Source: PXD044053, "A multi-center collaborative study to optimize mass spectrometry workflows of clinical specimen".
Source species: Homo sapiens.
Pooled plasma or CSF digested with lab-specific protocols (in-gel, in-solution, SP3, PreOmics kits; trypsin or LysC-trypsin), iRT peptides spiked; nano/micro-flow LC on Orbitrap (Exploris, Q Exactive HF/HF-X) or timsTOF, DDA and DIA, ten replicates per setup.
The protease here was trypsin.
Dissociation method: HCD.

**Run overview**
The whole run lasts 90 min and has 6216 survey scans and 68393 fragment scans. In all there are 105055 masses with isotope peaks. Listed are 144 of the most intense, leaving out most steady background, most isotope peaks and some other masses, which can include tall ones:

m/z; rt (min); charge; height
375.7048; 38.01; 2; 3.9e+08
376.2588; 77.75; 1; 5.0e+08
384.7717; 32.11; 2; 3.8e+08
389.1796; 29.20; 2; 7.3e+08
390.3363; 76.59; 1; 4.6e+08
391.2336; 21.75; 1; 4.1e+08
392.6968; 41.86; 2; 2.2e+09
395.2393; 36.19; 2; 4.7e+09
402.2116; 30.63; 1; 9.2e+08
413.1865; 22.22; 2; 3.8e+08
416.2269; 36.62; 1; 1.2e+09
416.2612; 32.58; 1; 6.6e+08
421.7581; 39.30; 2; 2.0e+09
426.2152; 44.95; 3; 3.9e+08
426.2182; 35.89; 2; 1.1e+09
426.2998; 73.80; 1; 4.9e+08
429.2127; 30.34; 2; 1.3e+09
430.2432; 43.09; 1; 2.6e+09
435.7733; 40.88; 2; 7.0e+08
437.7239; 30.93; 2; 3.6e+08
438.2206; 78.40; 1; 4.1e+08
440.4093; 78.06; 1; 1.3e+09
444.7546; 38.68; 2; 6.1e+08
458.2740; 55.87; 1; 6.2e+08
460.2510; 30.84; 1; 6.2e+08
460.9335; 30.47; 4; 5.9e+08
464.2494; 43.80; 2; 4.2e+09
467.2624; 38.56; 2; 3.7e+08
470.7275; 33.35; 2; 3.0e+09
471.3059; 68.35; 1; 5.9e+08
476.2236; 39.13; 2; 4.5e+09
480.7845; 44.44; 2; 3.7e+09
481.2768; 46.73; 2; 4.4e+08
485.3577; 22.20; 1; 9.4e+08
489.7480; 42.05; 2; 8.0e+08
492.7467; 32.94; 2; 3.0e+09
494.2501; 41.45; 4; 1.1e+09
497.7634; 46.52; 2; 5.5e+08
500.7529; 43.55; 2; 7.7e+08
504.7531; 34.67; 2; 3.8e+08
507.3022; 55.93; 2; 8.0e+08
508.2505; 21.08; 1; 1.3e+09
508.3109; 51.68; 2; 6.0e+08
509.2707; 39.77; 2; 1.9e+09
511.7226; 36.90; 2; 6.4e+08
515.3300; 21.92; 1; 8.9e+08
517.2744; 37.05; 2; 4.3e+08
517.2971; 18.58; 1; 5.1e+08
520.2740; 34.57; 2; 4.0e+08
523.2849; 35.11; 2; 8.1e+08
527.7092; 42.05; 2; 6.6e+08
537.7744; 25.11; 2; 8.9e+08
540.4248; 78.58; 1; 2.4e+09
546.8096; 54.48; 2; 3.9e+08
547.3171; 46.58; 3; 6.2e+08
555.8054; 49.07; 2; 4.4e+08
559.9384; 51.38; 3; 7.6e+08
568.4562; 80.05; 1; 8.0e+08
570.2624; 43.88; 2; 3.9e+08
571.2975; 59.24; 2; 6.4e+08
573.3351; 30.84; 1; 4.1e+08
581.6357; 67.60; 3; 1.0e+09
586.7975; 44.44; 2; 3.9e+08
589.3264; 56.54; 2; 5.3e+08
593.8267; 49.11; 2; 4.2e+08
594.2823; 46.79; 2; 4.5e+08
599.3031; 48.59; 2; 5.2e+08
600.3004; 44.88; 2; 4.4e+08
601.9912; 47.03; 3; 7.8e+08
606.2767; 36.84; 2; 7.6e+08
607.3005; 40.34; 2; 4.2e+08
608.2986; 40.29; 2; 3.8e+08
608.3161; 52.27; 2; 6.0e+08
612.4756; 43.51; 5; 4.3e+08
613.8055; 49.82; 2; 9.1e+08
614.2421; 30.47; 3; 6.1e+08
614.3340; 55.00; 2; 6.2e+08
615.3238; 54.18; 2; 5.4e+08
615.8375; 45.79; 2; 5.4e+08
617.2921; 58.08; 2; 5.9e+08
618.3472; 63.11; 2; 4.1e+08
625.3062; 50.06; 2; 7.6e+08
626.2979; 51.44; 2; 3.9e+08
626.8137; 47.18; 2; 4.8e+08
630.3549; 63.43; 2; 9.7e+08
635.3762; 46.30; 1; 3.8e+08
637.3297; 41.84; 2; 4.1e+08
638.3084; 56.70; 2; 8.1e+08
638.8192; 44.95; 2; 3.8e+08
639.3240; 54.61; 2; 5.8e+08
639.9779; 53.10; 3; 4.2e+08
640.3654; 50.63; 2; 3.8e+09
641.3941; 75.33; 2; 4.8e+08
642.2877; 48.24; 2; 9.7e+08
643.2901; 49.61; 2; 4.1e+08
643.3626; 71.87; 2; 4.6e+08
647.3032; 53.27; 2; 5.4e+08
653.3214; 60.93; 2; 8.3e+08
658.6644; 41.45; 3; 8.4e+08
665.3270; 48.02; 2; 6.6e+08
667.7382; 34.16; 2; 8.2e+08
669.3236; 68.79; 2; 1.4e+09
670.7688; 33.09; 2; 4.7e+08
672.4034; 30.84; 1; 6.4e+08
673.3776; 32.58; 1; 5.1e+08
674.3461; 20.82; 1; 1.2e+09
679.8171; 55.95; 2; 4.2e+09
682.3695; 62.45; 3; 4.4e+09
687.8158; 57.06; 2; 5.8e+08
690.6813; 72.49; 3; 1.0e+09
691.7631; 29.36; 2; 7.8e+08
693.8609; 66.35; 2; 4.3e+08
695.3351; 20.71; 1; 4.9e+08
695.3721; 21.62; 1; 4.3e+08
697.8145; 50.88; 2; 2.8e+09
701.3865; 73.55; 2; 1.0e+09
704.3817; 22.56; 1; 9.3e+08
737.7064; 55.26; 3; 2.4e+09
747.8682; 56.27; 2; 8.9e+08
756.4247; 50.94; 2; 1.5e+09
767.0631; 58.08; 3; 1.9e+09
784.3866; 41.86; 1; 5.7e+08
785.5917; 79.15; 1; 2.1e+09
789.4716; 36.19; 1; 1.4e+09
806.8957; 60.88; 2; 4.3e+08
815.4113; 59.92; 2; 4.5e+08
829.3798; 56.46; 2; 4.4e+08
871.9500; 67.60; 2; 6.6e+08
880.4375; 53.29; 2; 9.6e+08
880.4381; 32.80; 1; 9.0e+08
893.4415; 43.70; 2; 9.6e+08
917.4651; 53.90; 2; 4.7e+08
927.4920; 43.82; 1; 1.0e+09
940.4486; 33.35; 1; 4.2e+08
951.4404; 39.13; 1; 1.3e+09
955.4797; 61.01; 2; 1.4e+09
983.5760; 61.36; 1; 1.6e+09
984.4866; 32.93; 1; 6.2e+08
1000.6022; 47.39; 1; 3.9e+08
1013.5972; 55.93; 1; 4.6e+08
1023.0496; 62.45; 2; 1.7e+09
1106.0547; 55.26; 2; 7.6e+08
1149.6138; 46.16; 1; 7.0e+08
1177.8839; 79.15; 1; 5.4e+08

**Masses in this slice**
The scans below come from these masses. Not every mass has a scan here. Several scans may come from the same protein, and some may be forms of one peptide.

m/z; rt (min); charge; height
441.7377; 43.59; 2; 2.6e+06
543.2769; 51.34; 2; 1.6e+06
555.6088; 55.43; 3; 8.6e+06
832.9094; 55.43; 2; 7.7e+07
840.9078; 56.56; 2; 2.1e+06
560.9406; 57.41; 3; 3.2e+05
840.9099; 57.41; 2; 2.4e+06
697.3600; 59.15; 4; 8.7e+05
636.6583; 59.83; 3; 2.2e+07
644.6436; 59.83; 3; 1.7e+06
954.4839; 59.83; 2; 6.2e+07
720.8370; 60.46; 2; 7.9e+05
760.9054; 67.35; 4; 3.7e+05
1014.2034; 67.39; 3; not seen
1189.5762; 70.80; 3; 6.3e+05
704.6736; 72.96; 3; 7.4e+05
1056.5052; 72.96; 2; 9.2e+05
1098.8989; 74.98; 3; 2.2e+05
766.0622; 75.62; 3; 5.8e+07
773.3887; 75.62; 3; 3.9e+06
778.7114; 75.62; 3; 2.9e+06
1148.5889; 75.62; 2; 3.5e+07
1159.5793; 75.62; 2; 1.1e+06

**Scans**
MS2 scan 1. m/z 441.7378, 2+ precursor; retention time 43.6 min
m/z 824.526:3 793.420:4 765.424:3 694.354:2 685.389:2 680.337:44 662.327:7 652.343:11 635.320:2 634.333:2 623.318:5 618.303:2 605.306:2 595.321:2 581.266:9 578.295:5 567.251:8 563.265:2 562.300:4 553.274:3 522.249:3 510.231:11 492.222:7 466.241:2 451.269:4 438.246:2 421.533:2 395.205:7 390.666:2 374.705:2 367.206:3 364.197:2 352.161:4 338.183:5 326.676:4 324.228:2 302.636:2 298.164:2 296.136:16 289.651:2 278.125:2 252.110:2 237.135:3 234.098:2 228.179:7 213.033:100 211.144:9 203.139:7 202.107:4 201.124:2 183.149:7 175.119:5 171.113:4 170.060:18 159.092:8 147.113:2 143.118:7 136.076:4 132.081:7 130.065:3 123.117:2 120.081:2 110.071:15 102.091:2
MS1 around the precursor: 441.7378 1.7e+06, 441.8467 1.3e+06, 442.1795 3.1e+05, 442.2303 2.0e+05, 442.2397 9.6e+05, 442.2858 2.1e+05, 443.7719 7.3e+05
Candidates:
1. GTHVDLGLA [near certain]
Source protein: Alpha-1-antichymotrypsin (SERPINA3, P01011)
Explained peaks:
m/z 824.526:3 [?] 793.420:4 [b8] 765.424:3 [a8] 694.354:2 [?] 685.389:2 [?] 680.337:44 [b7] 662.327:7 [b7-H2O] 652.343:11 [a7] 635.320:2 [?] 634.333:2 [?] 623.318:5 [b6] 618.303:2 [?] 605.306:2 [b6-H2O] 595.321:2 [a6] 581.266:9 [?] 578.295:5 [?] 567.251:8 [?] 563.265:2 [?] 562.300:4 [?] 553.274:3 [?] 522.249:3 [?] 510.231:11 [b5] 492.222:7 [b5-H2O] 466.241:2 [?] 451.269:4 [?] 438.246:2 [?] 421.533:2 [?] 395.205:7 [b4] 390.666:2 [?] 374.705:2 [?] 367.206:3 [a4] 364.197:2 [?] 352.161:4 [int HVD] 338.183:5 [int THV] 326.676:4 [?] 324.228:2 [?] 302.636:2 [?] 298.164:2 [?] 296.136:16 [b3] 289.651:2 [?] 278.125:2 [b3-H2O] 252.110:2 [?] 237.135:3 [?] 234.098:2 [?] 228.179:7 [?] 213.033:100 [?] 211.144:9 [?] 203.139:7 [y2] 202.107:4 [?] 201.124:2 [?] 183.149:7 [?] 175.119:5 [?] 171.113:4 [?] 170.060:18 [?] 159.092:8 [?] 147.113:2 [?] 143.118:7 [?] 136.076:4 [?] 132.081:7 [?] 130.065:3 [?] 123.117:2 [?] 120.081:2 [?] 110.071:15 [immonium H] 102.091:2 [?]

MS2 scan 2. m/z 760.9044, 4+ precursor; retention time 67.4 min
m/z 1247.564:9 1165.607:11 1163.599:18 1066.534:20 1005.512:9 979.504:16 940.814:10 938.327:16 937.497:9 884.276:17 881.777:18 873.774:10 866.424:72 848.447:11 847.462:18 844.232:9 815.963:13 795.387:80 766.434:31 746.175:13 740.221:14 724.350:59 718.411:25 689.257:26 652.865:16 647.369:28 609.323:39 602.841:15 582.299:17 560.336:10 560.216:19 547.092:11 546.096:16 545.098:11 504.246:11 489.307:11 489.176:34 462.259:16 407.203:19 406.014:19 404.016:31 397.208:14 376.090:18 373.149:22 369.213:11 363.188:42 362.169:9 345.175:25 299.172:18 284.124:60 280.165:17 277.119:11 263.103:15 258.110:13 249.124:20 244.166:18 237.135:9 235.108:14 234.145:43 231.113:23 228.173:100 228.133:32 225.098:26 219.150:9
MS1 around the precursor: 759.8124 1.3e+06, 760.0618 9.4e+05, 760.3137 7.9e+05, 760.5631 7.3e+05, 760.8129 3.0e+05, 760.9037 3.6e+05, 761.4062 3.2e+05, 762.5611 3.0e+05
Candidates:
1. NLAVSQVVHK(+57.02)AVLDVFEEGTEASAATAVK [long shot]
2. NLAVSQVVH(+57.02)KAVLDVFEEGTEASAATAVK [long shot]
Same sequence; the site is what is uncertain.
Source protein: Alpha-1-antichymotrypsin (SERPINA3, P01011), if the peptide is right
Explained peaks for the leading candidate:
m/z 1247.564:9 [?] 1165.607:11 [?] 1163.599:18 [?] 1066.534:20 [?] 1005.512:9 [y11] 979.504:16 [?] 940.814:10 [?] 938.327:16 [?] 937.497:9 [?] 884.276:17 [?] 881.777:18 [y25 3+] 873.774:10 [?] 866.424:72 [?] 848.447:11 [?] 847.462:18 [y9] 844.232:9 [?] 815.963:13 [b15 2+] 795.387:80 [?] 766.434:31 [b14 2+] 746.175:13 [?] 740.221:14 [?] 724.350:59 [?] 718.411:25 [y8] 689.257:26 [?] 652.865:16 [?] 647.369:28 [y7] 609.323:39 [?] 602.841:15 [b11 2+] 582.299:17 [?] 560.336:10 [y6] 560.216:19 [?] 547.092:11 [?] 546.096:16 [?] 545.098:11 [?] 504.246:11 [?] 489.307:11 [y5] 489.176:34 [?] 462.259:16 [?] 407.203:19 [?] 406.014:19 [?] 404.016:31 [?] 397.208:14 [?] 376.090:18 [?] 373.149:22 [?] 369.213:11 [?] 363.188:42 [?] 362.169:9 [?] 345.175:25 [?] 299.172:18 [b3] 284.124:60 [?] 280.165:17 [?] 277.119:11 [?] 263.103:15 [?] 258.110:13 [?] 249.124:20 [?] 244.166:18 [?] 237.135:9 [?] 235.108:14 [?] 234.145:43 [?] 231.113:23 [?] 228.173:100 [?] 228.133:32 [b2] 225.098:26 [?] 219.150:9 [?]

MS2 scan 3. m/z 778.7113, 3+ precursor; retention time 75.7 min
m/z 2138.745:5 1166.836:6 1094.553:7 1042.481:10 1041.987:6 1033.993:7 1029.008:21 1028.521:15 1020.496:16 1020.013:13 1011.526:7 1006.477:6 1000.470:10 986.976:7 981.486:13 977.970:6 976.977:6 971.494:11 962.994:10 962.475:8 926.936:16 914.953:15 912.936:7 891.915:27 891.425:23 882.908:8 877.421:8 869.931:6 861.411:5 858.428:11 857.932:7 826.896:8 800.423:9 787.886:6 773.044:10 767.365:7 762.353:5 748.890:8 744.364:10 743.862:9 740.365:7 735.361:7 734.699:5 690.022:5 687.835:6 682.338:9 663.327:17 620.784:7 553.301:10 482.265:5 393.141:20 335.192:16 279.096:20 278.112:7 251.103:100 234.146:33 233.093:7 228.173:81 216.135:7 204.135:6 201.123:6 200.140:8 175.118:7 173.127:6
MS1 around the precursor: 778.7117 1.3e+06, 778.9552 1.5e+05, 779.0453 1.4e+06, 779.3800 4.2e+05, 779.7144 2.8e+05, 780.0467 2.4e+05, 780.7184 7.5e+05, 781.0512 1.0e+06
Candidates: no confident match

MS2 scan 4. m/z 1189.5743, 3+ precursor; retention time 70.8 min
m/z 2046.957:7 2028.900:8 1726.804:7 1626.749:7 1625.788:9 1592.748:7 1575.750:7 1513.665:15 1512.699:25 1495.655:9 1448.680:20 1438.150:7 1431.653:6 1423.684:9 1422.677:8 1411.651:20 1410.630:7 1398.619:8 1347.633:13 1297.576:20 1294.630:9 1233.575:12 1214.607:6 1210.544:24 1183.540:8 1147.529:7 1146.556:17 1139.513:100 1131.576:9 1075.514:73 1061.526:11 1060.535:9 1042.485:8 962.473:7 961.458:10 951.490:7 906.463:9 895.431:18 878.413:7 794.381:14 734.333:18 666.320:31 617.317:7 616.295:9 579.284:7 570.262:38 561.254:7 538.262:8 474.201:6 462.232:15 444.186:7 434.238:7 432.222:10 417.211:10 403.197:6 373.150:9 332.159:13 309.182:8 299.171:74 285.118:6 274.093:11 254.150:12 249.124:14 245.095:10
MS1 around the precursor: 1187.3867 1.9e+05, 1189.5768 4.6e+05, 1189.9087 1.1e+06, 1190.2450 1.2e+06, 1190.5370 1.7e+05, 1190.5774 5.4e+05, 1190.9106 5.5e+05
Candidates:
1. GQLYPFSLSSDVQVATFTLTNSAPM(+15.99)TQSFQER [near certain]
Source protein: Endonuclease domain-containing 1 protein (ENDOD1, O94919)
Explained peaks:
m/z 2046.957:7 [?] 2028.900:8 [y18-NH3] 1726.804:7 [y15] 1626.749:7 [?] 1625.788:9 [y14] 1592.748:7 [?] 1575.750:7 [b15-NH3] 1513.665:15 [?] 1512.699:25 [y13] 1495.655:9 [y13-NH3] 1448.680:20 [y13-CH4SO] 1438.150:7 [?] 1431.653:6 [?] 1423.684:9 [b13 isotope] 1422.677:8 [b13] 1411.651:20 [y12] 1410.630:7 [?] 1398.619:8 [?] 1347.633:13 [y12-CH4SO] 1297.576:20 [y11] 1294.630:9 [b12] 1233.575:12 [?] 1214.607:6 [?] 1210.544:24 [y10] 1183.540:8 [?] 1147.529:7 [?] 1146.556:17 [y10-CH4SO] 1139.513:100 [y9] 1131.576:9 [?] 1075.514:73 [y9-CH4SO] 1061.526:11 [?] 1060.535:9 [?] 1042.485:8 [?] 962.473:7 [?] 961.458:10 [?] 951.490:7 [?] 906.463:9 [b8] 895.431:18 [y7] 878.413:7 [y7-NH3] 794.381:14 [y6] 734.333:18 [?] 666.320:31 [y5] 617.317:7 [?] 616.295:9 [?] 579.284:7 [y4] 570.262:38 [y9 2+] 561.254:7 [y9-H2O 2+] 538.262:8 [y9-CH4SO 2+] 474.201:6 [int PM(+15.99)TQ] 462.232:15 [b4] 444.186:7 [?] 434.238:7 [a4] 432.222:10 [y3] 417.211:10 [?] 403.197:6 [?] 373.150:9 [?] 332.159:13 [int PFS] 309.182:8 [?] 299.171:74 [b3] 285.118:6 [?] 274.093:11 [?] 254.150:12 [?] 249.124:14 [int TF] 245.095:10 [int PM(+15.99)]

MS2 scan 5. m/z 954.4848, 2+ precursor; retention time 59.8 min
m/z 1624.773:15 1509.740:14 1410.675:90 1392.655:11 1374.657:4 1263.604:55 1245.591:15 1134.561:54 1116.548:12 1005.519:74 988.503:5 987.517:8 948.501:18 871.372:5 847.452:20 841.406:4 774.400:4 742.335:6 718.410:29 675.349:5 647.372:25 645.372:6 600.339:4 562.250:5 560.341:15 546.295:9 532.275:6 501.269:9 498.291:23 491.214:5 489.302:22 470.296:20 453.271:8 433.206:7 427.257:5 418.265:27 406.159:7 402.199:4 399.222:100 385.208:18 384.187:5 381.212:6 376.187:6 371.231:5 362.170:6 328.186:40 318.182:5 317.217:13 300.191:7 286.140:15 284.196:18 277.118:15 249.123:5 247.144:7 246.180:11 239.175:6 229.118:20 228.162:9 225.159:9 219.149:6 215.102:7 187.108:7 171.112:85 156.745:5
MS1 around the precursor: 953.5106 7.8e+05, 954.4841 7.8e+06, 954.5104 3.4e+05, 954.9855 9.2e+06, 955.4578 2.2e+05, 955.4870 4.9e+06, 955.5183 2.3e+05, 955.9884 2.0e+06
Candidates:
1. AVLDVFEEGTEASAATAVK [near certain]
Source protein: Alpha-1-antichymotrypsin (SERPINA3, P01011)
Explained peaks:
m/z 1624.773:15 [y16] 1509.740:14 [y15] 1410.675:90 [y14] 1392.655:11 [y14-H2O] 1374.657:4 [?] 1263.604:55 [y13] 1245.591:15 [y13-H2O] 1134.561:54 [y12] 1116.548:12 [y12-H2O] 1005.519:74 [y11] 988.503:5 [?] 987.517:8 [y11-H2O] 948.501:18 [y10] 871.372:5 [?] 847.452:20 [y9] 841.406:4 [?] 774.400:4 [b7] 742.335:6 [?] 718.410:29 [y8] 675.349:5 [?] 647.372:25 [y7] 645.372:6 [?] 600.339:4 [?] 562.250:5 [?] 560.341:15 [y6] 546.295:9 [?] 532.275:6 [?] 501.269:9 [?] 498.291:23 [b5] 491.214:5 [int DVFE] 489.302:22 [y5] 470.296:20 [a5] 453.271:8 [?] 433.206:7 [?] 427.257:5 [int VLDV] 418.265:27 [y4] 406.159:7 [int FEE] 402.199:4 [?] 399.222:100 [b4] 385.208:18 [?] 384.187:5 [?] 381.212:6 [b4-H2O] 376.187:6 [int VFE] 371.231:5 [a4] 362.170:6 [int DVF] 328.186:40 [int VLD] 318.182:5 [?] 317.217:13 [y3] 300.191:7 [y3-NH3] 286.140:15 [?] 284.196:18 [b3] 277.118:15 [int FE] 249.123:5 [int FE-CO] 247.144:7 [int VF] 246.180:11 [y2] 239.175:6 [?] 229.118:20 [int LD] 228.162:9 [?] 225.159:9 [?] 219.149:6 [int VF-CO] 215.102:7 [int DV] 187.108:7 [int DV-CO] 171.112:85 [b2] 156.745:5 [?]

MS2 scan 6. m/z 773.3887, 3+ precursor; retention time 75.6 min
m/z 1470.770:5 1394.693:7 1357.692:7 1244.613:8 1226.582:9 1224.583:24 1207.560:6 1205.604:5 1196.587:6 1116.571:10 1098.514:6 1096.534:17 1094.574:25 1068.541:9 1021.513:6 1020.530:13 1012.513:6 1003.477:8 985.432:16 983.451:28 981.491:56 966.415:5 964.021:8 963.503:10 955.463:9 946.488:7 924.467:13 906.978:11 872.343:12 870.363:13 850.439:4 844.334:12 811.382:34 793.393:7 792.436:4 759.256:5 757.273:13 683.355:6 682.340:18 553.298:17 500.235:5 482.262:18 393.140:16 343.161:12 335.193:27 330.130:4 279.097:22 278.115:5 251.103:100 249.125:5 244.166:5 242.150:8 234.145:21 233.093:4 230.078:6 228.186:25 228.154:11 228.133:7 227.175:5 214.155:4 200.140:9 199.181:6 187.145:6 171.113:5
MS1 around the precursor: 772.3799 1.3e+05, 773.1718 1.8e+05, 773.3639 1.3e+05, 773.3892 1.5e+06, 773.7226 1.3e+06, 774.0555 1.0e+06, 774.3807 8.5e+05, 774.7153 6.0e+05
Candidates:
1. DYNLNDILLQLGIEEAFTSK, carrying a sodium ion in place of a proton (+21.982 Da) at an undetermined site [very likely]
Source protein: Alpha-1-antichymotrypsin (SERPINA3, P01011)
Explained peaks:
m/z 1470.770:5 [?] 1394.693:7 [b12] 1357.692:7 [?] 1244.613:8 [?] 1226.582:9 [?] 1224.583:24 [b10] 1207.560:6 [b10-NH3] 1205.604:5 [y11-NH3] 1196.587:6 [a10] 1116.571:10 [?] 1098.514:6 [?] 1096.534:17 [b9] 1094.574:25 [y10] 1068.541:9 [a9] 1021.513:6 [?] 1020.530:13 [y18 2+] 1012.513:6 [?] 1003.477:8 [?] 985.432:16 [?] 983.451:28 [b8] 981.491:56 [y9] 966.415:5 [b8-NH3] 964.021:8 [?] 963.503:10 [y17 2+] 955.463:9 [?] 946.488:7 [?] 924.467:13 [y8] 906.978:11 [y16 2+] 872.343:12 [?] 870.363:13 [b7] 850.439:4 [?] 844.334:12 [?] 811.382:34 [y7] 793.393:7 [?] 792.436:4 [?] 759.256:5 [?] 757.273:13 [b6] 683.355:6 [?] 682.340:18 [y6] 553.298:17 [y5] 500.235:5 [?] 482.262:18 [y4] 393.140:16 [b3] 343.161:12 [?] 335.193:27 [y3] 330.130:4 [int EEA] 279.097:22 [b2] 278.115:5 [int YN] 251.103:100 [a2] 249.125:5 [int FT] 244.166:5 [?] 242.150:8 [int LQ] 234.145:21 [y2] 233.093:4 [?] 230.078:6 [?] 228.186:25 [?] 228.154:11 [?] 228.133:7 [int NL] 227.175:5 [int IL] 214.155:4 [int LQ-CO] 200.140:9 [int NL-CO] 199.181:6 [int IL-CO] 187.145:6 [?] 171.113:5 [int LG]

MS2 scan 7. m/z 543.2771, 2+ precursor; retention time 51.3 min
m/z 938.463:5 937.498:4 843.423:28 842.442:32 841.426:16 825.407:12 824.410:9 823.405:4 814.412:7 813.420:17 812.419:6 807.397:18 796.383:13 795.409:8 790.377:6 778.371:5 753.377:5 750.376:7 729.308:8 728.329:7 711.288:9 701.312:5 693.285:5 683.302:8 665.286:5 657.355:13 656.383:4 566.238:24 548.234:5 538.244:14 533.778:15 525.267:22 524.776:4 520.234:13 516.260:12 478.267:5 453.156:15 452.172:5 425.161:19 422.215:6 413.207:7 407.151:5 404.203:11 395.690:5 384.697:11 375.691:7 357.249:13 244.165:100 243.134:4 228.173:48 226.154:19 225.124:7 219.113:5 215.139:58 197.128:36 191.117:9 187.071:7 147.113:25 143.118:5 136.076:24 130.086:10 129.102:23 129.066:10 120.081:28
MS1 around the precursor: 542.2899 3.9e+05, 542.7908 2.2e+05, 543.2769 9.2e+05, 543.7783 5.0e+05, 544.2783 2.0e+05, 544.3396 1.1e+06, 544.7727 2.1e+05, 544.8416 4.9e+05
Candidates:
1. EIGELYLPK with an aluminium ion in place of three protons (+23.958 Da); the site is not settled [very likely]
Source protein: Alpha-1-antichymotrypsin (SERPINA3, P01011)
Explained peaks:
m/z 938.463:5 [?] 937.498:4 [?] 843.423:28 [y7] 842.442:32 [?] 841.426:16 [?] 825.407:12 [y7-H2O] 824.410:9 [?] 823.405:4 [?] 814.412:7 [?] 813.420:17 [?] 812.419:6 [?] 807.397:18 [?] 796.383:13 [?] 795.409:8 [?] 790.377:6 [?] 778.371:5 [?] 753.377:5 [?] 750.376:7 [?] 729.308:8 [b6] 728.329:7 [?] 711.288:9 [b6-H2O] 701.312:5 [a6] 693.285:5 [?] 683.302:8 [?] 665.286:5 [?] 657.355:13 [?] 656.383:4 [?] 566.238:24 [b5] 548.234:5 [b5-H2O] 538.244:14 [a5] 533.778:15 [?] 525.267:22 [?] 524.776:4 [?] 520.234:13 [?] 516.260:12 [?] 478.267:5 [?] 453.156:15 [b4] 452.172:5 [?] 425.161:19 [a4] 422.215:6 [y7 2+] 413.207:7 [y7-H2O 2+] 407.151:5 [?] 404.203:11 [?] 395.690:5 [?] 384.697:11 [y6-H2O 2+] 375.691:7 [?] 357.249:13 [y3] 244.165:100 [y2] 243.134:4 [b2] 228.173:48 [?] 226.154:19 [y2-H2O] 225.124:7 [b2-H2O] 219.113:5 [?] 215.139:58 [a2] 197.128:36 [?] 191.117:9 [?] 187.071:7 [?] 147.113:25 [y1] 143.118:5 [?] 136.076:24 [immonium Y] 130.086:10 [y1-NH3] 129.102:23 [y1-H2O] 129.066:10 [?] 120.081:28 [?]

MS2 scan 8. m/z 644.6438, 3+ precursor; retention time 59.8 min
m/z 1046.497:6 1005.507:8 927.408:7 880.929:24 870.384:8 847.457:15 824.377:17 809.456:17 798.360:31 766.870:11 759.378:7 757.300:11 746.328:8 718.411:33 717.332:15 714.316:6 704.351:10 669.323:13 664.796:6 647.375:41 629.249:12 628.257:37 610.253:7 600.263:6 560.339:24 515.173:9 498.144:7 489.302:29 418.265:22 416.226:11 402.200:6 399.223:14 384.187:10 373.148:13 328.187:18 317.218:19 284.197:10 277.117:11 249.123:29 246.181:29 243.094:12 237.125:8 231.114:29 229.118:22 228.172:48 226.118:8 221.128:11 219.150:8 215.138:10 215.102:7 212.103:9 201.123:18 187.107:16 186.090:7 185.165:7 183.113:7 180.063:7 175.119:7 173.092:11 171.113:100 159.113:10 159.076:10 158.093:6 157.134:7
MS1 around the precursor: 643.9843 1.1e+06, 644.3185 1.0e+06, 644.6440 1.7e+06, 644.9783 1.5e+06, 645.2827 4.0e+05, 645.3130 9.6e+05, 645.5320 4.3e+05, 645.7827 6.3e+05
Relative to scan 5, the neutral mass is about 23.95 Da heavier. The peaks in common include scan 5's y2, y3, y4, y5, y6, y7, y8 and y9. Moved by the same mass: scan 5's b7 to 798.360.
Candidates:
1. AVLDVFEEGTEASAATAVK + an aluminium ion in place of three protons (+23.958 Da) (site open) [very likely]
Source protein: Alpha-1-antichymotrypsin (SERPINA3, P01011)
Explained peaks:
m/z 1046.497:6 [?] 1005.507:8 [?] 927.408:7 [b8] 880.929:24 [?] 870.384:8 [?] 847.457:15 [y9] 824.377:17 [?] 809.456:17 [?] 798.360:31 [b7] 766.870:11 [?] 759.378:7 [?] 757.300:11 [?] 746.328:8 [?] 718.411:33 [y8] 717.332:15 [?] 714.316:6 [?] 704.351:10 [?] 669.323:13 [?] 664.796:6 [?] 647.375:41 [y7] 629.249:12 [?] 628.257:37 [?] 610.253:7 [?] 600.263:6 [?] 560.339:24 [y6] 515.173:9 [int DVFE(+23.96)] 498.144:7 [?] 489.302:29 [y5] 418.265:22 [y4] 416.226:11 [?] 402.200:6 [?] 399.223:14 [b4] 384.187:10 [?] 373.148:13 [?] 328.187:18 [int VLD] 317.218:19 [y3] 284.197:10 [b3] 277.117:11 [?] 249.123:29 [?] 246.181:29 [y2] 243.094:12 [?] 237.125:8 [?] 231.114:29 [?] 229.118:22 [int LD] 228.172:48 [y2-H2O] 226.118:8 [?] 221.128:11 [?] 219.150:8 [?] 215.138:10 [?] 215.102:7 [int DV] 212.103:9 [?] 201.123:18 [y4-NH3 2+] 187.107:16 [int DV-CO] 186.090:7 [?] 185.165:7 [?] 183.113:7 [?] 180.063:7 [?] 175.119:7 [?] 173.092:11 [int AT] 171.113:100 [b2] 159.113:10 [y3 2+] 159.076:10 [int GT] 158.093:6 [?] 157.134:7 [?]

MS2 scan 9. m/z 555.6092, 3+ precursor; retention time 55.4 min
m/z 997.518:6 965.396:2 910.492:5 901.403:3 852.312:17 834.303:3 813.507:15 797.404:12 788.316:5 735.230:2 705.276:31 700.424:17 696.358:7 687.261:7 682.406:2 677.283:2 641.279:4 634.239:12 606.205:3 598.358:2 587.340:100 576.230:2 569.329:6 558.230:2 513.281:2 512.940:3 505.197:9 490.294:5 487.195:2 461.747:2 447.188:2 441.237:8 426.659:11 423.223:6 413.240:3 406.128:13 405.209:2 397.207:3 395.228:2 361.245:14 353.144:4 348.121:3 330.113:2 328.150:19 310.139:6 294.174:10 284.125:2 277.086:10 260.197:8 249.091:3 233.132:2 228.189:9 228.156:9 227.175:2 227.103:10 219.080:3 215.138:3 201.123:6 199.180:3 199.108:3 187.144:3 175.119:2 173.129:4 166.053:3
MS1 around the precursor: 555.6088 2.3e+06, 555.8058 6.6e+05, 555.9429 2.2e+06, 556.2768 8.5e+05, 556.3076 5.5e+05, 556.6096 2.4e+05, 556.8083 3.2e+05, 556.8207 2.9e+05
Candidates:
1. M(+15.99)EEVEAM(+15.99)LLPETLK [near certain]
Source protein: Alpha-1-antichymotrypsin (SERPINA3, P01011)
Explained peaks:
m/z 997.518:6 [?] 965.396:2 [b8] 910.492:5 [?] 901.403:3 [b8-CH4SO] 852.312:17 [b7] 834.303:3 [b7-H2O] 813.507:15 [y7] 797.404:12 [?] 788.316:5 [b7-CH4SO] 735.230:2 [?] 705.276:31 [b6] 700.424:17 [y6] 696.358:7 [?] 687.261:7 [b6-H2O] 682.406:2 [?] 677.283:2 [a6] 641.279:4 [b6-CH4SO] 634.239:12 [b5] 606.205:3 [?] 598.358:2 [?] 587.340:100 [y5] 576.230:2 [?] 569.329:6 [y5-H2O] 558.230:2 [?] 513.281:2 [?] 512.940:3 [?] 505.197:9 [b4] 490.294:5 [?] 487.195:2 [?] 461.747:2 [?] 447.188:2 [int VEAM(+15.99)] 441.237:8 [int LPET] 426.659:11 [?] 423.223:6 [?] 413.240:3 [?] 406.128:13 [b3] 405.209:2 [?] 397.207:3 [?] 395.228:2 [?] 361.245:14 [y3] 353.144:4 [?] 348.121:3 [int EAM(+15.99)] 330.113:2 [int EAM(+15.99)-H2O] 328.150:19 [int PET] 310.139:6 [int PET-H2O] 294.174:10 [y5 2+] 284.125:2 [?] 277.086:10 [b2] 260.197:8 [y2] 249.091:3 [a2] 233.132:2 [?] 228.189:9 [?] 228.156:9 [?] 227.175:2 [int LL] 227.103:10 [int PE] 219.080:3 [int AM(+15.99)] 215.138:3 [int TL] 201.123:6 [?] 199.180:3 [int LL-CO] 199.108:3 [int PE-CO] 187.144:3 [int TL-CO] 175.119:2 [?] 173.129:4 [?] 166.053:3 [?]
Probable second peptide in the scan: LSITGTYDLK, charge 2, m/z 555.81; its peaks: b2 201.123, y6 696.358, y7 797.404, y8 910.492, y9 997.518

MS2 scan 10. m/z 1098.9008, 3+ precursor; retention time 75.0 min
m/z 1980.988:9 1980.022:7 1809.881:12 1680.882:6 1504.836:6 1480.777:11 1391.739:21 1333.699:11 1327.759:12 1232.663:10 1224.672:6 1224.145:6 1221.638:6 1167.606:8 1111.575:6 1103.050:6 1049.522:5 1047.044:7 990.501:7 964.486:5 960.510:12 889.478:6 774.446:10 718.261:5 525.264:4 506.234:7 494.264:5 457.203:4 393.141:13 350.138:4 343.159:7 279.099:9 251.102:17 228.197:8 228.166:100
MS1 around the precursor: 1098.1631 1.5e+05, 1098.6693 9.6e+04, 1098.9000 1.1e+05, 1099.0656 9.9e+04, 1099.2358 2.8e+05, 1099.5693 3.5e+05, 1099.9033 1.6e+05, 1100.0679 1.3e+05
Candidates:
1. DYNLNDILLQLGIEEAFTSK(+57.02)ADLSGITGAR [likely]
Source protein: Alpha-1-antichymotrypsin (SERPINA3, P01011), if the peptide is right
Explained peaks:
m/z 1980.988:9 [?] 1980.022:7 [y19] 1809.881:12 [y17] 1680.882:6 [y16] 1504.836:6 [?] 1480.777:11 [y14] 1391.739:21 [?] 1333.699:11 [y13] 1327.759:12 [?] 1232.663:10 [y12] 1224.672:6 [?] 1224.145:6 [y23 2+] 1221.638:6 [?] 1167.606:8 [y22 2+] 1111.575:6 [?] 1103.050:6 [?] 1049.522:5 [?] 1047.044:7 [y20 2+] 990.501:7 [y19 2+] 964.486:5 [?] 960.510:12 [y10] 889.478:6 [y9] 774.446:10 [y8] 718.261:5 [b6-NH3] 525.264:4 [?] 506.234:7 [b4] 494.264:5 [?] 457.203:4 [int NLND] 393.141:13 [b3] 350.138:4 [?] 343.159:7 [int LND] 279.099:9 [b2] 251.102:17 [a2] 228.197:8 [?] 228.166:100 [?]

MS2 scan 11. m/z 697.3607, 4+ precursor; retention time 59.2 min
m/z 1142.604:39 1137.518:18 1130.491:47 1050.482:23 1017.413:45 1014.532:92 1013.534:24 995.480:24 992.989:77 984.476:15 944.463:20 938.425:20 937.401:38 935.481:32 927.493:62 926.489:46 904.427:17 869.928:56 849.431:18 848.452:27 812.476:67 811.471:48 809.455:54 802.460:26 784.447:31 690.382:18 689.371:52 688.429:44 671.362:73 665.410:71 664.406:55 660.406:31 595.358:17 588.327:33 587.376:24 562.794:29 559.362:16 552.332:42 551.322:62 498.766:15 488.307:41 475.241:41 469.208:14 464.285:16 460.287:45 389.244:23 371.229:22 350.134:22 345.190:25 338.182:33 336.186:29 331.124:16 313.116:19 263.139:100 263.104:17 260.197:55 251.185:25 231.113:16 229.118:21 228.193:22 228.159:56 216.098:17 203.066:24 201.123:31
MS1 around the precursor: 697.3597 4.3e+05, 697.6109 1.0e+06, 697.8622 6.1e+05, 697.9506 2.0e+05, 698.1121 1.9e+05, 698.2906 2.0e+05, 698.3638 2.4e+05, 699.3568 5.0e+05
Candidates:
1. SLHHLTIPYFRDEELSC(+57.02)TVVELK [near certain]
Source protein: Alpha-1-antichymotrypsin (SERPINA3, P01011)
Explained peaks:
m/z 1142.604:39 [?] 1137.518:18 [?] 1130.491:47 [?] 1050.482:23 [?] 1017.413:45 [?] 1014.532:92 [?] 1013.534:24 [?] 995.480:24 [?] 992.989:77 [y16 2+] 984.476:15 [y16-NH3 2+] 944.463:20 [y15 2+] 938.425:20 [?] 937.401:38 [?] 935.481:32 [y8] 927.493:62 [?] 926.489:46 [b15 2+] 904.427:17 [?] 869.928:56 [b14 2+] 849.431:18 [?] 848.452:27 [y7] 812.476:67 [?] 811.471:48 [?] 809.455:54 [?] 802.460:26 [b7] 784.447:31 [b7-H2O] 690.382:18 [?] 689.371:52 [b6] 688.429:44 [y6] 671.362:73 [b6-H2O] 665.410:71 [?] 664.406:55 [?] 660.406:31 [?] 595.358:17 [?] 588.327:33 [b5] 587.376:24 [y5] 562.794:29 [?] 559.362:16 [?] 552.332:42 [?] 551.322:62 [?] 498.766:15 [?] 488.307:41 [y4] 475.241:41 [b4] 469.208:14 [?] 464.285:16 [?] 460.287:45 [?] 389.244:23 [y3] 371.229:22 [y3-H2O] 350.134:22 [?] 345.190:25 [b6 2+] 338.182:33 [b3] 336.186:29 [b6-H2O 2+] 331.124:16 [?] 313.116:19 [?] 263.139:100 [?] 263.104:17 [?] 260.197:55 [y2] 251.185:25 [?] 231.113:16 [?] 229.118:21 [b4-H2O 2+] 228.193:22 [?] 228.159:56 [?] 216.098:17 [?] 203.066:24 [?] 201.123:31 [b2]

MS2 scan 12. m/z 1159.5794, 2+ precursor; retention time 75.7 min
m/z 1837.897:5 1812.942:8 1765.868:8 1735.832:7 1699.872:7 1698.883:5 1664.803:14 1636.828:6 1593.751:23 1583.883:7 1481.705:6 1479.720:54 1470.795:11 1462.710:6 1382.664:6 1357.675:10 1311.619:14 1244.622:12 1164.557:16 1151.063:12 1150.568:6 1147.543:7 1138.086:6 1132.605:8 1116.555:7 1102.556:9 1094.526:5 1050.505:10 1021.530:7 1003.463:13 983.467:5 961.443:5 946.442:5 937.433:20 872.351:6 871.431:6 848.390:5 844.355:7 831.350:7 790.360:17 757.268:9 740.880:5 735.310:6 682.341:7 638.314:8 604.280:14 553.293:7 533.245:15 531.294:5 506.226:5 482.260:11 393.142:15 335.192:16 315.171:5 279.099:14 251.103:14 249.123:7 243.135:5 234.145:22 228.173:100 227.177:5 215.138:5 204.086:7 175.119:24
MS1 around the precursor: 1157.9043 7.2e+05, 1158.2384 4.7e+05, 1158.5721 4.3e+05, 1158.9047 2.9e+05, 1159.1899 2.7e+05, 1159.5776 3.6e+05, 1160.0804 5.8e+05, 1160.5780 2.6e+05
Same neutral mass as scan 6, in a different charge state and at about the same time. A modification may sit on another residue here, which would move the fragments between the two sites. Shared peaks include scan 6's b2, b3, y2, y3, y4, y5 and y6.
Candidates:
1. DYNLNDILLQLGIEEAFTSK + a sodium ion in place of a proton (+21.982 Da) (site open) [very likely]
Source protein: Alpha-1-antichymotrypsin (SERPINA3, P01011)
Explained peaks:
m/z 1837.897:5 [?] 1812.942:8 [y16] 1765.868:8 [b15] 1735.832:7 [?] 1699.872:7 [y15 isotope] 1698.883:5 [y15] 1664.803:14 [?] 1636.828:6 [b14] 1593.751:23 [?] 1583.883:7 [y14] 1481.705:6 [?] 1479.720:54 [?] 1470.795:11 [y13] 1462.710:6 [?] 1382.664:6 [?] 1357.675:10 [y12] 1311.619:14 [?] 1244.622:12 [y11] 1164.557:16 [?] 1151.063:12 [precursor-NH3 2+] 1150.568:6 [precursor-H2O 2+] 1147.543:7 [?] 1138.086:6 [?] 1132.605:8 [?] 1116.555:7 [y10] 1102.556:9 [?] 1094.526:5 [?] 1050.505:10 [?] 1021.530:7 [?] 1003.463:13 [y9] 983.467:5 [?] 961.443:5 [?] 946.442:5 [y8] 937.433:20 [?] 872.351:6 [?] 871.431:6 [?] 848.390:5 [b7] 844.355:7 [?] 831.350:7 [b7-NH3] 790.360:17 [?] 757.268:9 [?] 740.880:5 [?] 735.310:6 [?] 682.341:7 [y6] 638.314:8 [?] 604.280:14 [?] 553.293:7 [y5] 533.245:15 [?] 531.294:5 [?] 506.226:5 [b4] 482.260:11 [y4] 393.142:15 [b3] 335.192:16 [y3] 315.171:5 [?] 279.099:14 [b2] 251.103:14 [a2] 249.123:7 [?] 243.135:5 [?] 234.145:22 [y2] 228.173:100 [?] 227.177:5 [?] 215.138:5 [?] 204.086:7 [?] 175.119:24 [?]

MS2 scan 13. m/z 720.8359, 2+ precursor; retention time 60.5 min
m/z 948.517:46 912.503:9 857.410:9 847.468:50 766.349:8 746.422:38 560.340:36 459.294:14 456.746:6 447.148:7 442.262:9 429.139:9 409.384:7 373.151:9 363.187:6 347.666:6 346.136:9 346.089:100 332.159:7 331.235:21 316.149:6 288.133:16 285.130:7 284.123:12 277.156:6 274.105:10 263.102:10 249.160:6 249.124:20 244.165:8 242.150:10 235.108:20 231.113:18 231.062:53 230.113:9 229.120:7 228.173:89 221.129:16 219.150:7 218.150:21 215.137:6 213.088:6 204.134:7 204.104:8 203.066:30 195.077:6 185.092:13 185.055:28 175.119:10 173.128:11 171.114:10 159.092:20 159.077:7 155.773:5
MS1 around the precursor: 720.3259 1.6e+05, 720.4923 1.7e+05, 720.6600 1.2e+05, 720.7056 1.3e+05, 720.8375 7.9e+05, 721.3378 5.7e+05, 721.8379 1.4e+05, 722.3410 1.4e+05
Candidates:
1. DDDFTTWTQLAK [near certain]
Source protein: Protein O-linked-mannose beta-1,2-N-acetylglucosaminyltransferase 1 (POMGNT1, Q8WZA1)
Explained peaks:
m/z 948.517:46 [y8] 912.503:9 [?] 857.410:9 [?] 847.468:50 [y7] 766.349:8 [?] 746.422:38 [y6] 560.340:36 [y5] 459.294:14 [y4] 456.746:6 [?] 447.148:7 [?] 442.262:9 [y4-NH3] 429.139:9 [?] 409.384:7 [?] 373.151:9 [?] 363.187:6 [?] 347.666:6 [?] 346.136:9 [?] 346.089:100 [b3] 332.159:7 [?] 331.235:21 [y3] 316.149:6 [?] 288.133:16 [int TW] 285.130:7 [?] 284.123:12 [?] 277.156:6 [?] 274.105:10 [?] 263.102:10 [int DF] 249.160:6 [?] 249.124:20 [int FT] 244.165:8 [?] 242.150:10 [int QL] 235.108:20 [int DF-CO] 231.113:18 [int FT-H2O] 231.062:53 [b2] 230.113:9 [int TQ] 229.120:7 [?] 228.173:89 [?] 221.129:16 [int FT-CO] 219.150:7 [?] 218.150:21 [y2] 215.137:6 [?] 213.088:6 [?] 204.134:7 [?] 204.104:8 [?] 203.066:30 [a2] 195.077:6 [?] 185.092:13 [?] 185.055:28 [?] 175.119:10 [?] 173.128:11 [?] 171.114:10 [?] 159.092:20 [immonium W] 159.077:7 [?] 155.773:5 [?]

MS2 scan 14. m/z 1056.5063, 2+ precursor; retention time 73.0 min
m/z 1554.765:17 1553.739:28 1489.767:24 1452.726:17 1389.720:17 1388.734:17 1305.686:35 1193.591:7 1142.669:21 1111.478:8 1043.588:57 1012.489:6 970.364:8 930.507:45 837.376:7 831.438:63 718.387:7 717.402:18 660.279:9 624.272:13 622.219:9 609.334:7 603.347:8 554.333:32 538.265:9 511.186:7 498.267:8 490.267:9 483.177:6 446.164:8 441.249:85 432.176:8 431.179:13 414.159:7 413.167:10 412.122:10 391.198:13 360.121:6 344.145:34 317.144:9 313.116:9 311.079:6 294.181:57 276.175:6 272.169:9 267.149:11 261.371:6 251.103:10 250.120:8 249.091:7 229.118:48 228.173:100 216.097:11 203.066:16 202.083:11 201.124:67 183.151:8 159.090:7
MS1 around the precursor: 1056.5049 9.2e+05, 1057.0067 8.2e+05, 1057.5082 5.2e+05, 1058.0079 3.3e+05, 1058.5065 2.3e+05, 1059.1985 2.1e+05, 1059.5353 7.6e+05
Candidates:
1. DLDSQTM(+15.99)M(+31.99)VLVNYIFFK [very likely]
Source protein: Alpha-1-antichymotrypsin (SERPINA3, P01011)
Explained peaks:
m/z 1554.765:17 [?] 1553.739:28 [?] 1489.767:24 [y12-CH4SO] 1452.726:17 [y11] 1389.720:17 [?] 1388.734:17 [y11-CH4SO] 1305.686:35 [y10] 1193.591:7 [?] 1142.669:21 [y9] 1111.478:8 [?] 1043.588:57 [y8] 1012.489:6 [?] 970.364:8 [?] 930.507:45 [y7] 837.376:7 [?] 831.438:63 [y6] 718.387:7 [?] 717.402:18 [y5] 660.279:9 [b6] 624.272:13 [?] 622.219:9 [?] 609.334:7 [?] 603.347:8 [?] 554.333:32 [y4] 538.265:9 [int NYIF] 511.186:7 [int TM(+15.99)M(+31.99)V] 498.267:8 [?] 490.267:9 [int LVNY] 483.177:6 [?] 446.164:8 [?] 441.249:85 [y3] 432.176:8 [?] 431.179:13 [b4] 414.159:7 [?] 413.167:10 [b4-H2O] 412.122:10 [int TM(+15.99)M(+31.99)] 391.198:13 [int NYI] 360.121:6 [?] 344.145:34 [b3] 317.144:9 [int SQT] 313.116:9 [?] 311.079:6 [?] 294.181:57 [y2] 276.175:6 [?] 272.169:9 [?] 267.149:11 [?] 261.371:6 [?] 251.103:10 [?] 250.120:8 [?] 249.091:7 [int TM(+15.99)] 229.118:48 [b2] 228.173:100 [?] 216.097:11 [int SQ] 203.066:16 [int DS] 202.083:11 [?] 201.124:67 [a2] 183.151:8 [?] 159.090:7 [?]

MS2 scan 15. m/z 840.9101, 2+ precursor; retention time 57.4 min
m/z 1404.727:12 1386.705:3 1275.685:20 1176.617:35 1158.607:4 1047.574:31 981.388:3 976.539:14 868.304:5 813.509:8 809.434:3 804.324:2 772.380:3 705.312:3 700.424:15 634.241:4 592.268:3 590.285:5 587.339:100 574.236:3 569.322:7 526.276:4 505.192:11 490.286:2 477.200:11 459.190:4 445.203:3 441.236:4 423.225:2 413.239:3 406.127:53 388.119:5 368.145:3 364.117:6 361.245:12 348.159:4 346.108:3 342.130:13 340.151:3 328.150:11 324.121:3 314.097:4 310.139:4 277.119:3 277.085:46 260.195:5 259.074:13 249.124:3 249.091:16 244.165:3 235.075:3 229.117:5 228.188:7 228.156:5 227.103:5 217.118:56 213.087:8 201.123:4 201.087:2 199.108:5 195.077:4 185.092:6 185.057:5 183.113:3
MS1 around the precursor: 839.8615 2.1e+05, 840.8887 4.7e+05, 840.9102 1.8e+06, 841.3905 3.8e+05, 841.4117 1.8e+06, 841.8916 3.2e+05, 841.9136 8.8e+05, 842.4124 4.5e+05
Relative to scan 9, this peptide measures about 16.00 Da heavier. Shared peaks include scan 9's b3, b4, b5, y2, y3, y5, y6 and y7. Moved by the same mass: that scan's b7 to 868.304, b8 to 981.388.
Candidates:
1. M(+15.99)EEVEAM(+31.99)LLPETLK [very likely]
Source protein: Alpha-1-antichymotrypsin (SERPINA3, P01011)
Explained peaks:
m/z 1404.727:12 [y12] 1386.705:3 [y12-H2O] 1275.685:20 [y11] 1176.617:35 [y10] 1158.607:4 [y10-H2O] 1047.574:31 [y9] 981.388:3 [b8] 976.539:14 [y8] 868.304:5 [b7] 813.509:8 [y7] 809.434:3 [?] 804.324:2 [?] 772.380:3 [?] 705.312:3 [?] 700.424:15 [y6] 634.241:4 [b5] 592.268:3 [?] 590.285:5 [?] 587.339:100 [y5] 574.236:3 [?] 569.322:7 [?] 526.276:4 [?] 505.192:11 [b4] 490.286:2 [y4] 477.200:11 [a4] 459.190:4 [?] 445.203:3 [?] 441.236:4 [int LPET] 423.225:2 [?] 413.239:3 [?] 406.127:53 [b3] 388.119:5 [b3-H2O] 368.145:3 [?] 364.117:6 [int EAM(+31.99)] 361.245:12 [y3] 348.159:4 [int AM(+31.99)L] 346.108:3 [int EAM(+31.99)-H2O] 342.130:13 [b3-CH4SO] 340.151:3 [?] 328.150:11 [int PET] 324.121:3 [?] 314.097:4 [?] 310.139:4 [int PET-H2O] 277.119:3 [int M(+31.99)L] 277.085:46 [b2] 260.195:5 [y2] 259.074:13 [b2-H2O] 249.124:3 [?] 249.091:16 [a2] 244.165:3 [?] 235.075:3 [int AM(+31.99)] 229.117:5 [int EV] 228.188:7 [?] 228.156:5 [?] 227.103:5 [int PE] 217.118:56 [?] 213.087:8 [b2-CH4SO] 201.123:4 [int EV-CO] 201.087:2 [int EA] 199.108:5 [int PE-CO] 195.077:4 [?] 185.092:6 [?] 185.057:5 [?] 183.113:3 [?]

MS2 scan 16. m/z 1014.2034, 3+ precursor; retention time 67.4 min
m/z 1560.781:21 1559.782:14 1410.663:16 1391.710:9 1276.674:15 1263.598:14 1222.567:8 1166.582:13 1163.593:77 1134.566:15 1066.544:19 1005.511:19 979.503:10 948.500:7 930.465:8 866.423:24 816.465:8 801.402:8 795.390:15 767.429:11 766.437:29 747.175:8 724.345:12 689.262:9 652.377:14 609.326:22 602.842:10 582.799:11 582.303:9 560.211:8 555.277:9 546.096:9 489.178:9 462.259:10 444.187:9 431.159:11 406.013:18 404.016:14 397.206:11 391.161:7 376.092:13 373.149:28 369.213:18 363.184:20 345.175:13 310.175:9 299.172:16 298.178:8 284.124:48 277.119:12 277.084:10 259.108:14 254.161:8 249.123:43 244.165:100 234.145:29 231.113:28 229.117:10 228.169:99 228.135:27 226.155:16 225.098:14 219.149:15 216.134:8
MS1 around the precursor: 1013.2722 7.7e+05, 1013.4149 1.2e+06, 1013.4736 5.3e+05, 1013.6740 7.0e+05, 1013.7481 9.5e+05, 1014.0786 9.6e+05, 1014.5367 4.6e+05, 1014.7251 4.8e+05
Candidates:
1. NLAVSQVVHK(+57.02)AVLDVFEEGTEASAATAVK [long shot]
2. NLAVSQVVH(+57.02)KAVLDVFEEGTEASAATAVK [long shot]
Same sequence; the site is what is uncertain.
Source protein: Alpha-1-antichymotrypsin (SERPINA3, P01011), if the peptide is right
Explained peaks for the leading candidate:
m/z 1560.781:21 [?] 1559.782:14 [?] 1410.663:16 [y14] 1391.710:9 [?] 1276.674:15 [b24 2+] 1263.598:14 [y13] 1222.567:8 [?] 1166.582:13 [?] 1163.593:77 [?] 1134.566:15 [y12] 1066.544:19 [?] 1005.511:19 [y11] 979.503:10 [?] 948.500:7 [y10] 930.465:8 [?] 866.423:24 [?] 816.465:8 [?] 801.402:8 [?] 795.390:15 [?] 767.429:11 [?] 766.437:29 [b14 2+] 747.175:8 [?] 724.345:12 [?] 689.262:9 [?] 652.377:14 [b12 2+] 609.326:22 [?] 602.842:10 [b11 2+] 582.799:11 [?] 582.303:9 [?] 560.211:8 [?] 555.277:9 [?] 546.096:9 [?] 489.178:9 [?] 462.259:10 [?] 444.187:9 [?] 431.159:11 [?] 406.013:18 [?] 404.016:14 [?] 397.206:11 [?] 391.161:7 [?] 376.092:13 [?] 373.149:28 [?] 369.213:18 [?] 363.184:20 [?] 345.175:13 [?] 310.175:9 [?] 299.172:16 [b3] 298.178:8 [?] 284.124:48 [?] 277.119:12 [?] 277.084:10 [?] 259.108:14 [?] 254.161:8 [?] 249.123:43 [?] 244.165:100 [?] 234.145:29 [?] 231.113:28 [?] 229.117:10 [?] 228.169:99 [y2-H2O] 228.135:27 [b2] 226.155:16 [?] 225.098:14 [?] 219.149:15 [?] 216.134:8 [?]

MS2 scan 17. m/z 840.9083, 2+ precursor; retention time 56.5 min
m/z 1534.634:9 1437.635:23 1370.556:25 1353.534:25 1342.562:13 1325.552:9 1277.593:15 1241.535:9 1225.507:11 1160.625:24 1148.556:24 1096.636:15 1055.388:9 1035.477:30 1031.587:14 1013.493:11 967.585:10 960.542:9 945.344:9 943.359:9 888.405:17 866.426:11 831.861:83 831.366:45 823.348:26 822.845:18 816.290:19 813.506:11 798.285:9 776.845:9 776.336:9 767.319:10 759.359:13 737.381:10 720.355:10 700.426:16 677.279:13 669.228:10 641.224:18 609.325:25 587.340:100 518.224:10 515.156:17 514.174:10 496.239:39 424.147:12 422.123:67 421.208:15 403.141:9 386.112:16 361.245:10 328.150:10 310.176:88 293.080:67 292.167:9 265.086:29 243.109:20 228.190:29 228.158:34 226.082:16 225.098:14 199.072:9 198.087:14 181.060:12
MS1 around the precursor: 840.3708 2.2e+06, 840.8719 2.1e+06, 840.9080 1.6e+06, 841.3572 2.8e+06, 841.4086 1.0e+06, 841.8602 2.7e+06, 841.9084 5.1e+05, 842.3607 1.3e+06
The same precursor as scan 15. A modification may sit on another residue here, which would move the fragments between the two sites. Shared peaks include scan 15's y3, y5, y6 and y7.
Candidates:
1. M(+31.99)EEVEAM(+15.99)LLPETLK [very likely]
Source protein: Alpha-1-antichymotrypsin (SERPINA3, P01011)
Explained peaks:
m/z 1534.634:9 [?] 1437.635:23 [?] 1370.556:25 [?] 1353.534:25 [?] 1342.562:13 [?] 1325.552:9 [?] 1277.593:15 [?] 1241.535:9 [?] 1225.507:11 [?] 1160.625:24 [y10] 1148.556:24 [?] 1096.636:15 [?] 1055.388:9 [?] 1035.477:30 [?] 1031.587:14 [y9] 1013.493:11 [?] 967.585:10 [y9-CH4SO] 960.542:9 [y8] 945.344:9 [?] 943.359:9 [?] 888.405:17 [?] 866.426:11 [?] 831.861:83 [?] 831.366:45 [?] 823.348:26 [?] 822.845:18 [?] 816.290:19 [?] 813.506:11 [y7] 798.285:9 [?] 776.845:9 [?] 776.336:9 [?] 767.319:10 [?] 759.359:13 [?] 737.381:10 [?] 720.355:10 [?] 700.426:16 [y6] 677.279:13 [?] 669.228:10 [?] 641.224:18 [?] 609.325:25 [?] 587.340:100 [y5] 518.224:10 [?] 515.156:17 [?] 514.174:10 [?] 496.239:39 [?] 424.147:12 [?] 422.123:67 [b3] 421.208:15 [?] 403.141:9 [?] 386.112:16 [?] 361.245:10 [y3] 328.150:10 [int PET] 310.176:88 [?] 293.080:67 [b2] 292.167:9 [?] 265.086:29 [a2] 243.109:20 [?] 228.190:29 [?] 228.158:34 [?] 226.082:16 [?] 225.098:14 [?] 199.072:9 [?] 198.087:14 [?] 181.060:12 [?]

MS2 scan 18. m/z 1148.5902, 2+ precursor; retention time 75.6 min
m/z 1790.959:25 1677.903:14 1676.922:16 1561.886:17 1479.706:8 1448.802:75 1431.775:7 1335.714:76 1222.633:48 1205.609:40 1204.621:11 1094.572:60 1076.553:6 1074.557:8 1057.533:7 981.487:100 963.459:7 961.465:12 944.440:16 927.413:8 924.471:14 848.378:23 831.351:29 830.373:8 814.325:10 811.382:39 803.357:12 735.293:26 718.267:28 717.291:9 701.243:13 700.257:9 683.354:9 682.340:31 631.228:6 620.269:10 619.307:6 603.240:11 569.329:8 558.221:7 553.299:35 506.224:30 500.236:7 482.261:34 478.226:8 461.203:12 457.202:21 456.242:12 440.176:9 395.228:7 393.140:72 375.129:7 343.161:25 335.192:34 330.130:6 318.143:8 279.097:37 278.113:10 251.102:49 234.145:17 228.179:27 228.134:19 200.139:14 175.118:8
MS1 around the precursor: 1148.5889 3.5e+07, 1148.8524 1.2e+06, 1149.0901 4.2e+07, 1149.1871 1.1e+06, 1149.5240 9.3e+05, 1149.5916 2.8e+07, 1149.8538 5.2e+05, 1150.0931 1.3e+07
Relative to scan 12, the neutral mass is about 21.98 Da lighter. The peaks in common include that scan's b3, b4, b7, y2, y3, y4, y5 and y6. Moved by the same mass: that scan's y8 to 924.471, y9 to 981.487, y10 to 1094.572, y11 to 1222.633, y12 to 1335.714.
Candidates:
1. DYNLNDILLQLGIEEAFTSK [near certain]
Source protein: Alpha-1-antichymotrypsin (SERPINA3, P01011)
Explained peaks:
m/z 1790.959:25 [y16] 1677.903:14 [?] 1676.922:16 [y15] 1561.886:17 [y14] 1479.706:8 [?] 1448.802:75 [y13] 1431.775:7 [y13-NH3] 1335.714:76 [y12] 1222.633:48 [y11] 1205.609:40 [y11-NH3] 1204.621:11 [y11-H2O] 1094.572:60 [y10] 1076.553:6 [y10-H2O] 1074.557:8 [b9] 1057.533:7 [?] 981.487:100 [y9] 963.459:7 [?] 961.465:12 [b8] 944.440:16 [b8-NH3] 927.413:8 [?] 924.471:14 [y8] 848.378:23 [b7] 831.351:29 [b7-NH3] 830.373:8 [b7-H2O] 814.325:10 [?] 811.382:39 [y7] 803.357:12 [?] 735.293:26 [b6] 718.267:28 [b6-NH3] 717.291:9 [b6-H2O] 701.243:13 [?] 700.257:9 [?] 683.354:9 [?] 682.340:31 [y6] 631.228:6 [?] 620.269:10 [b5] 619.307:6 [?] 603.240:11 [b5-NH3] 569.329:8 [?] 558.221:7 [?] 553.299:35 [y5] 506.224:30 [b4] 500.236:7 [?] 482.261:34 [y4] 478.226:8 [a4] 461.203:12 [?] 457.202:21 [int NLND] 456.242:12 [int LNDI] 440.176:9 [?] 395.228:7 [?] 393.140:72 [b3] 375.129:7 [b3-H2O] 343.161:25 [int LND] 335.192:34 [y3] 330.130:6 [int EEA] 318.143:8 [?] 279.097:37 [b2] 278.113:10 [int YN] 251.102:49 [a2] 234.145:17 [y2] 228.179:27 [?] 228.134:19 [int NL] 200.139:14 [int NL-CO] 175.118:8 [?]

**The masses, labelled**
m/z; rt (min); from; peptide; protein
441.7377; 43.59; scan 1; GTHVDLGLA; SERPINA3
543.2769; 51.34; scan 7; EIGELYLPK with an aluminium ion in place of three protons (+23.958 Da) (unlocalised); SERPINA3
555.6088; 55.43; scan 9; M(+15.99)EEVEAM(+15.99)LLPETLK; SERPINA3
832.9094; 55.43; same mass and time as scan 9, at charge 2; M(+15.99)EEVEAM(+15.99)LLPETLK; SERPINA3
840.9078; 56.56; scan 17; M(+31.99)EEVEAM(+15.99)LLPETLK; SERPINA3
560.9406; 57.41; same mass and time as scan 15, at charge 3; M(+15.99)EEVEAM(+31.99)LLPETLK; SERPINA3
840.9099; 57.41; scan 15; M(+15.99)EEVEAM(+31.99)LLPETLK; SERPINA3
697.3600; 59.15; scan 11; SLHHLTIPYFRDEELSC(+57.02)TVVELK; SERPINA3
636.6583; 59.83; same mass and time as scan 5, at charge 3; AVLDVFEEGTEASAATAVK; SERPINA3
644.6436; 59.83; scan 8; AVLDVFEEGTEASAATAVK + an aluminium ion in place of three protons (+23.958 Da) (site open); SERPINA3
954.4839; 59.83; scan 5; AVLDVFEEGTEASAATAVK; SERPINA3
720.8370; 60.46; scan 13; DDDFTTWTQLAK; POMGNT1
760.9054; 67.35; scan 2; NLAVSQVVHK(+57.02)AVLDVFEEGTEASAATAVK (only a guess); SERPINA3, if the peptide is right
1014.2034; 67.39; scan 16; NLAVSQVVHK(+57.02)AVLDVFEEGTEASAATAVK (only a guess); SERPINA3, if the peptide is right
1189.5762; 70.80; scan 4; GQLYPFSLSSDVQVATFTLTNSAPM(+15.99)TQSFQER; ENDOD1
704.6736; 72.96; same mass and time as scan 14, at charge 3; DLDSQTM(+15.99)M(+31.99)VLVNYIFFK; SERPINA3
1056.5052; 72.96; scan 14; DLDSQTM(+15.99)M(+31.99)VLVNYIFFK; SERPINA3
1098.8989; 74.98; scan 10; DYNLNDILLQLGIEEAFTSK(+57.02)ADLSGITGAR (uncertain); SERPINA3, if the peptide is right
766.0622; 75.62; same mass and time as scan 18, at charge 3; DYNLNDILLQLGIEEAFTSK; SERPINA3
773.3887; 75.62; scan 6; DYNLNDILLQLGIEEAFTSK with a sodium ion in place of a proton (+21.982 Da); the site is not settled; SERPINA3
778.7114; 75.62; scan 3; unknown; -
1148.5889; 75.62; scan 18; DYNLNDILLQLGIEEAFTSK; SERPINA3
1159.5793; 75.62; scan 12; DYNLNDILLQLGIEEAFTSK, carrying a sodium ion in place of a proton (+21.982 Da) at an undetermined site; SERPINA3

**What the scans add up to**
- Scans 1, 5, 6, 7, 8, 9, 11, 12, 14, 15, 17 and 18: 7 peptides of Alpha-1-antichymotrypsin (SERPINA3, P01011). These scans cover residues 42-50, 198-214, 245-267, 284-297, 307-315, 321-340 and 361-379 of its 423 residues. Scans 2, 10 and 16 may belong here too.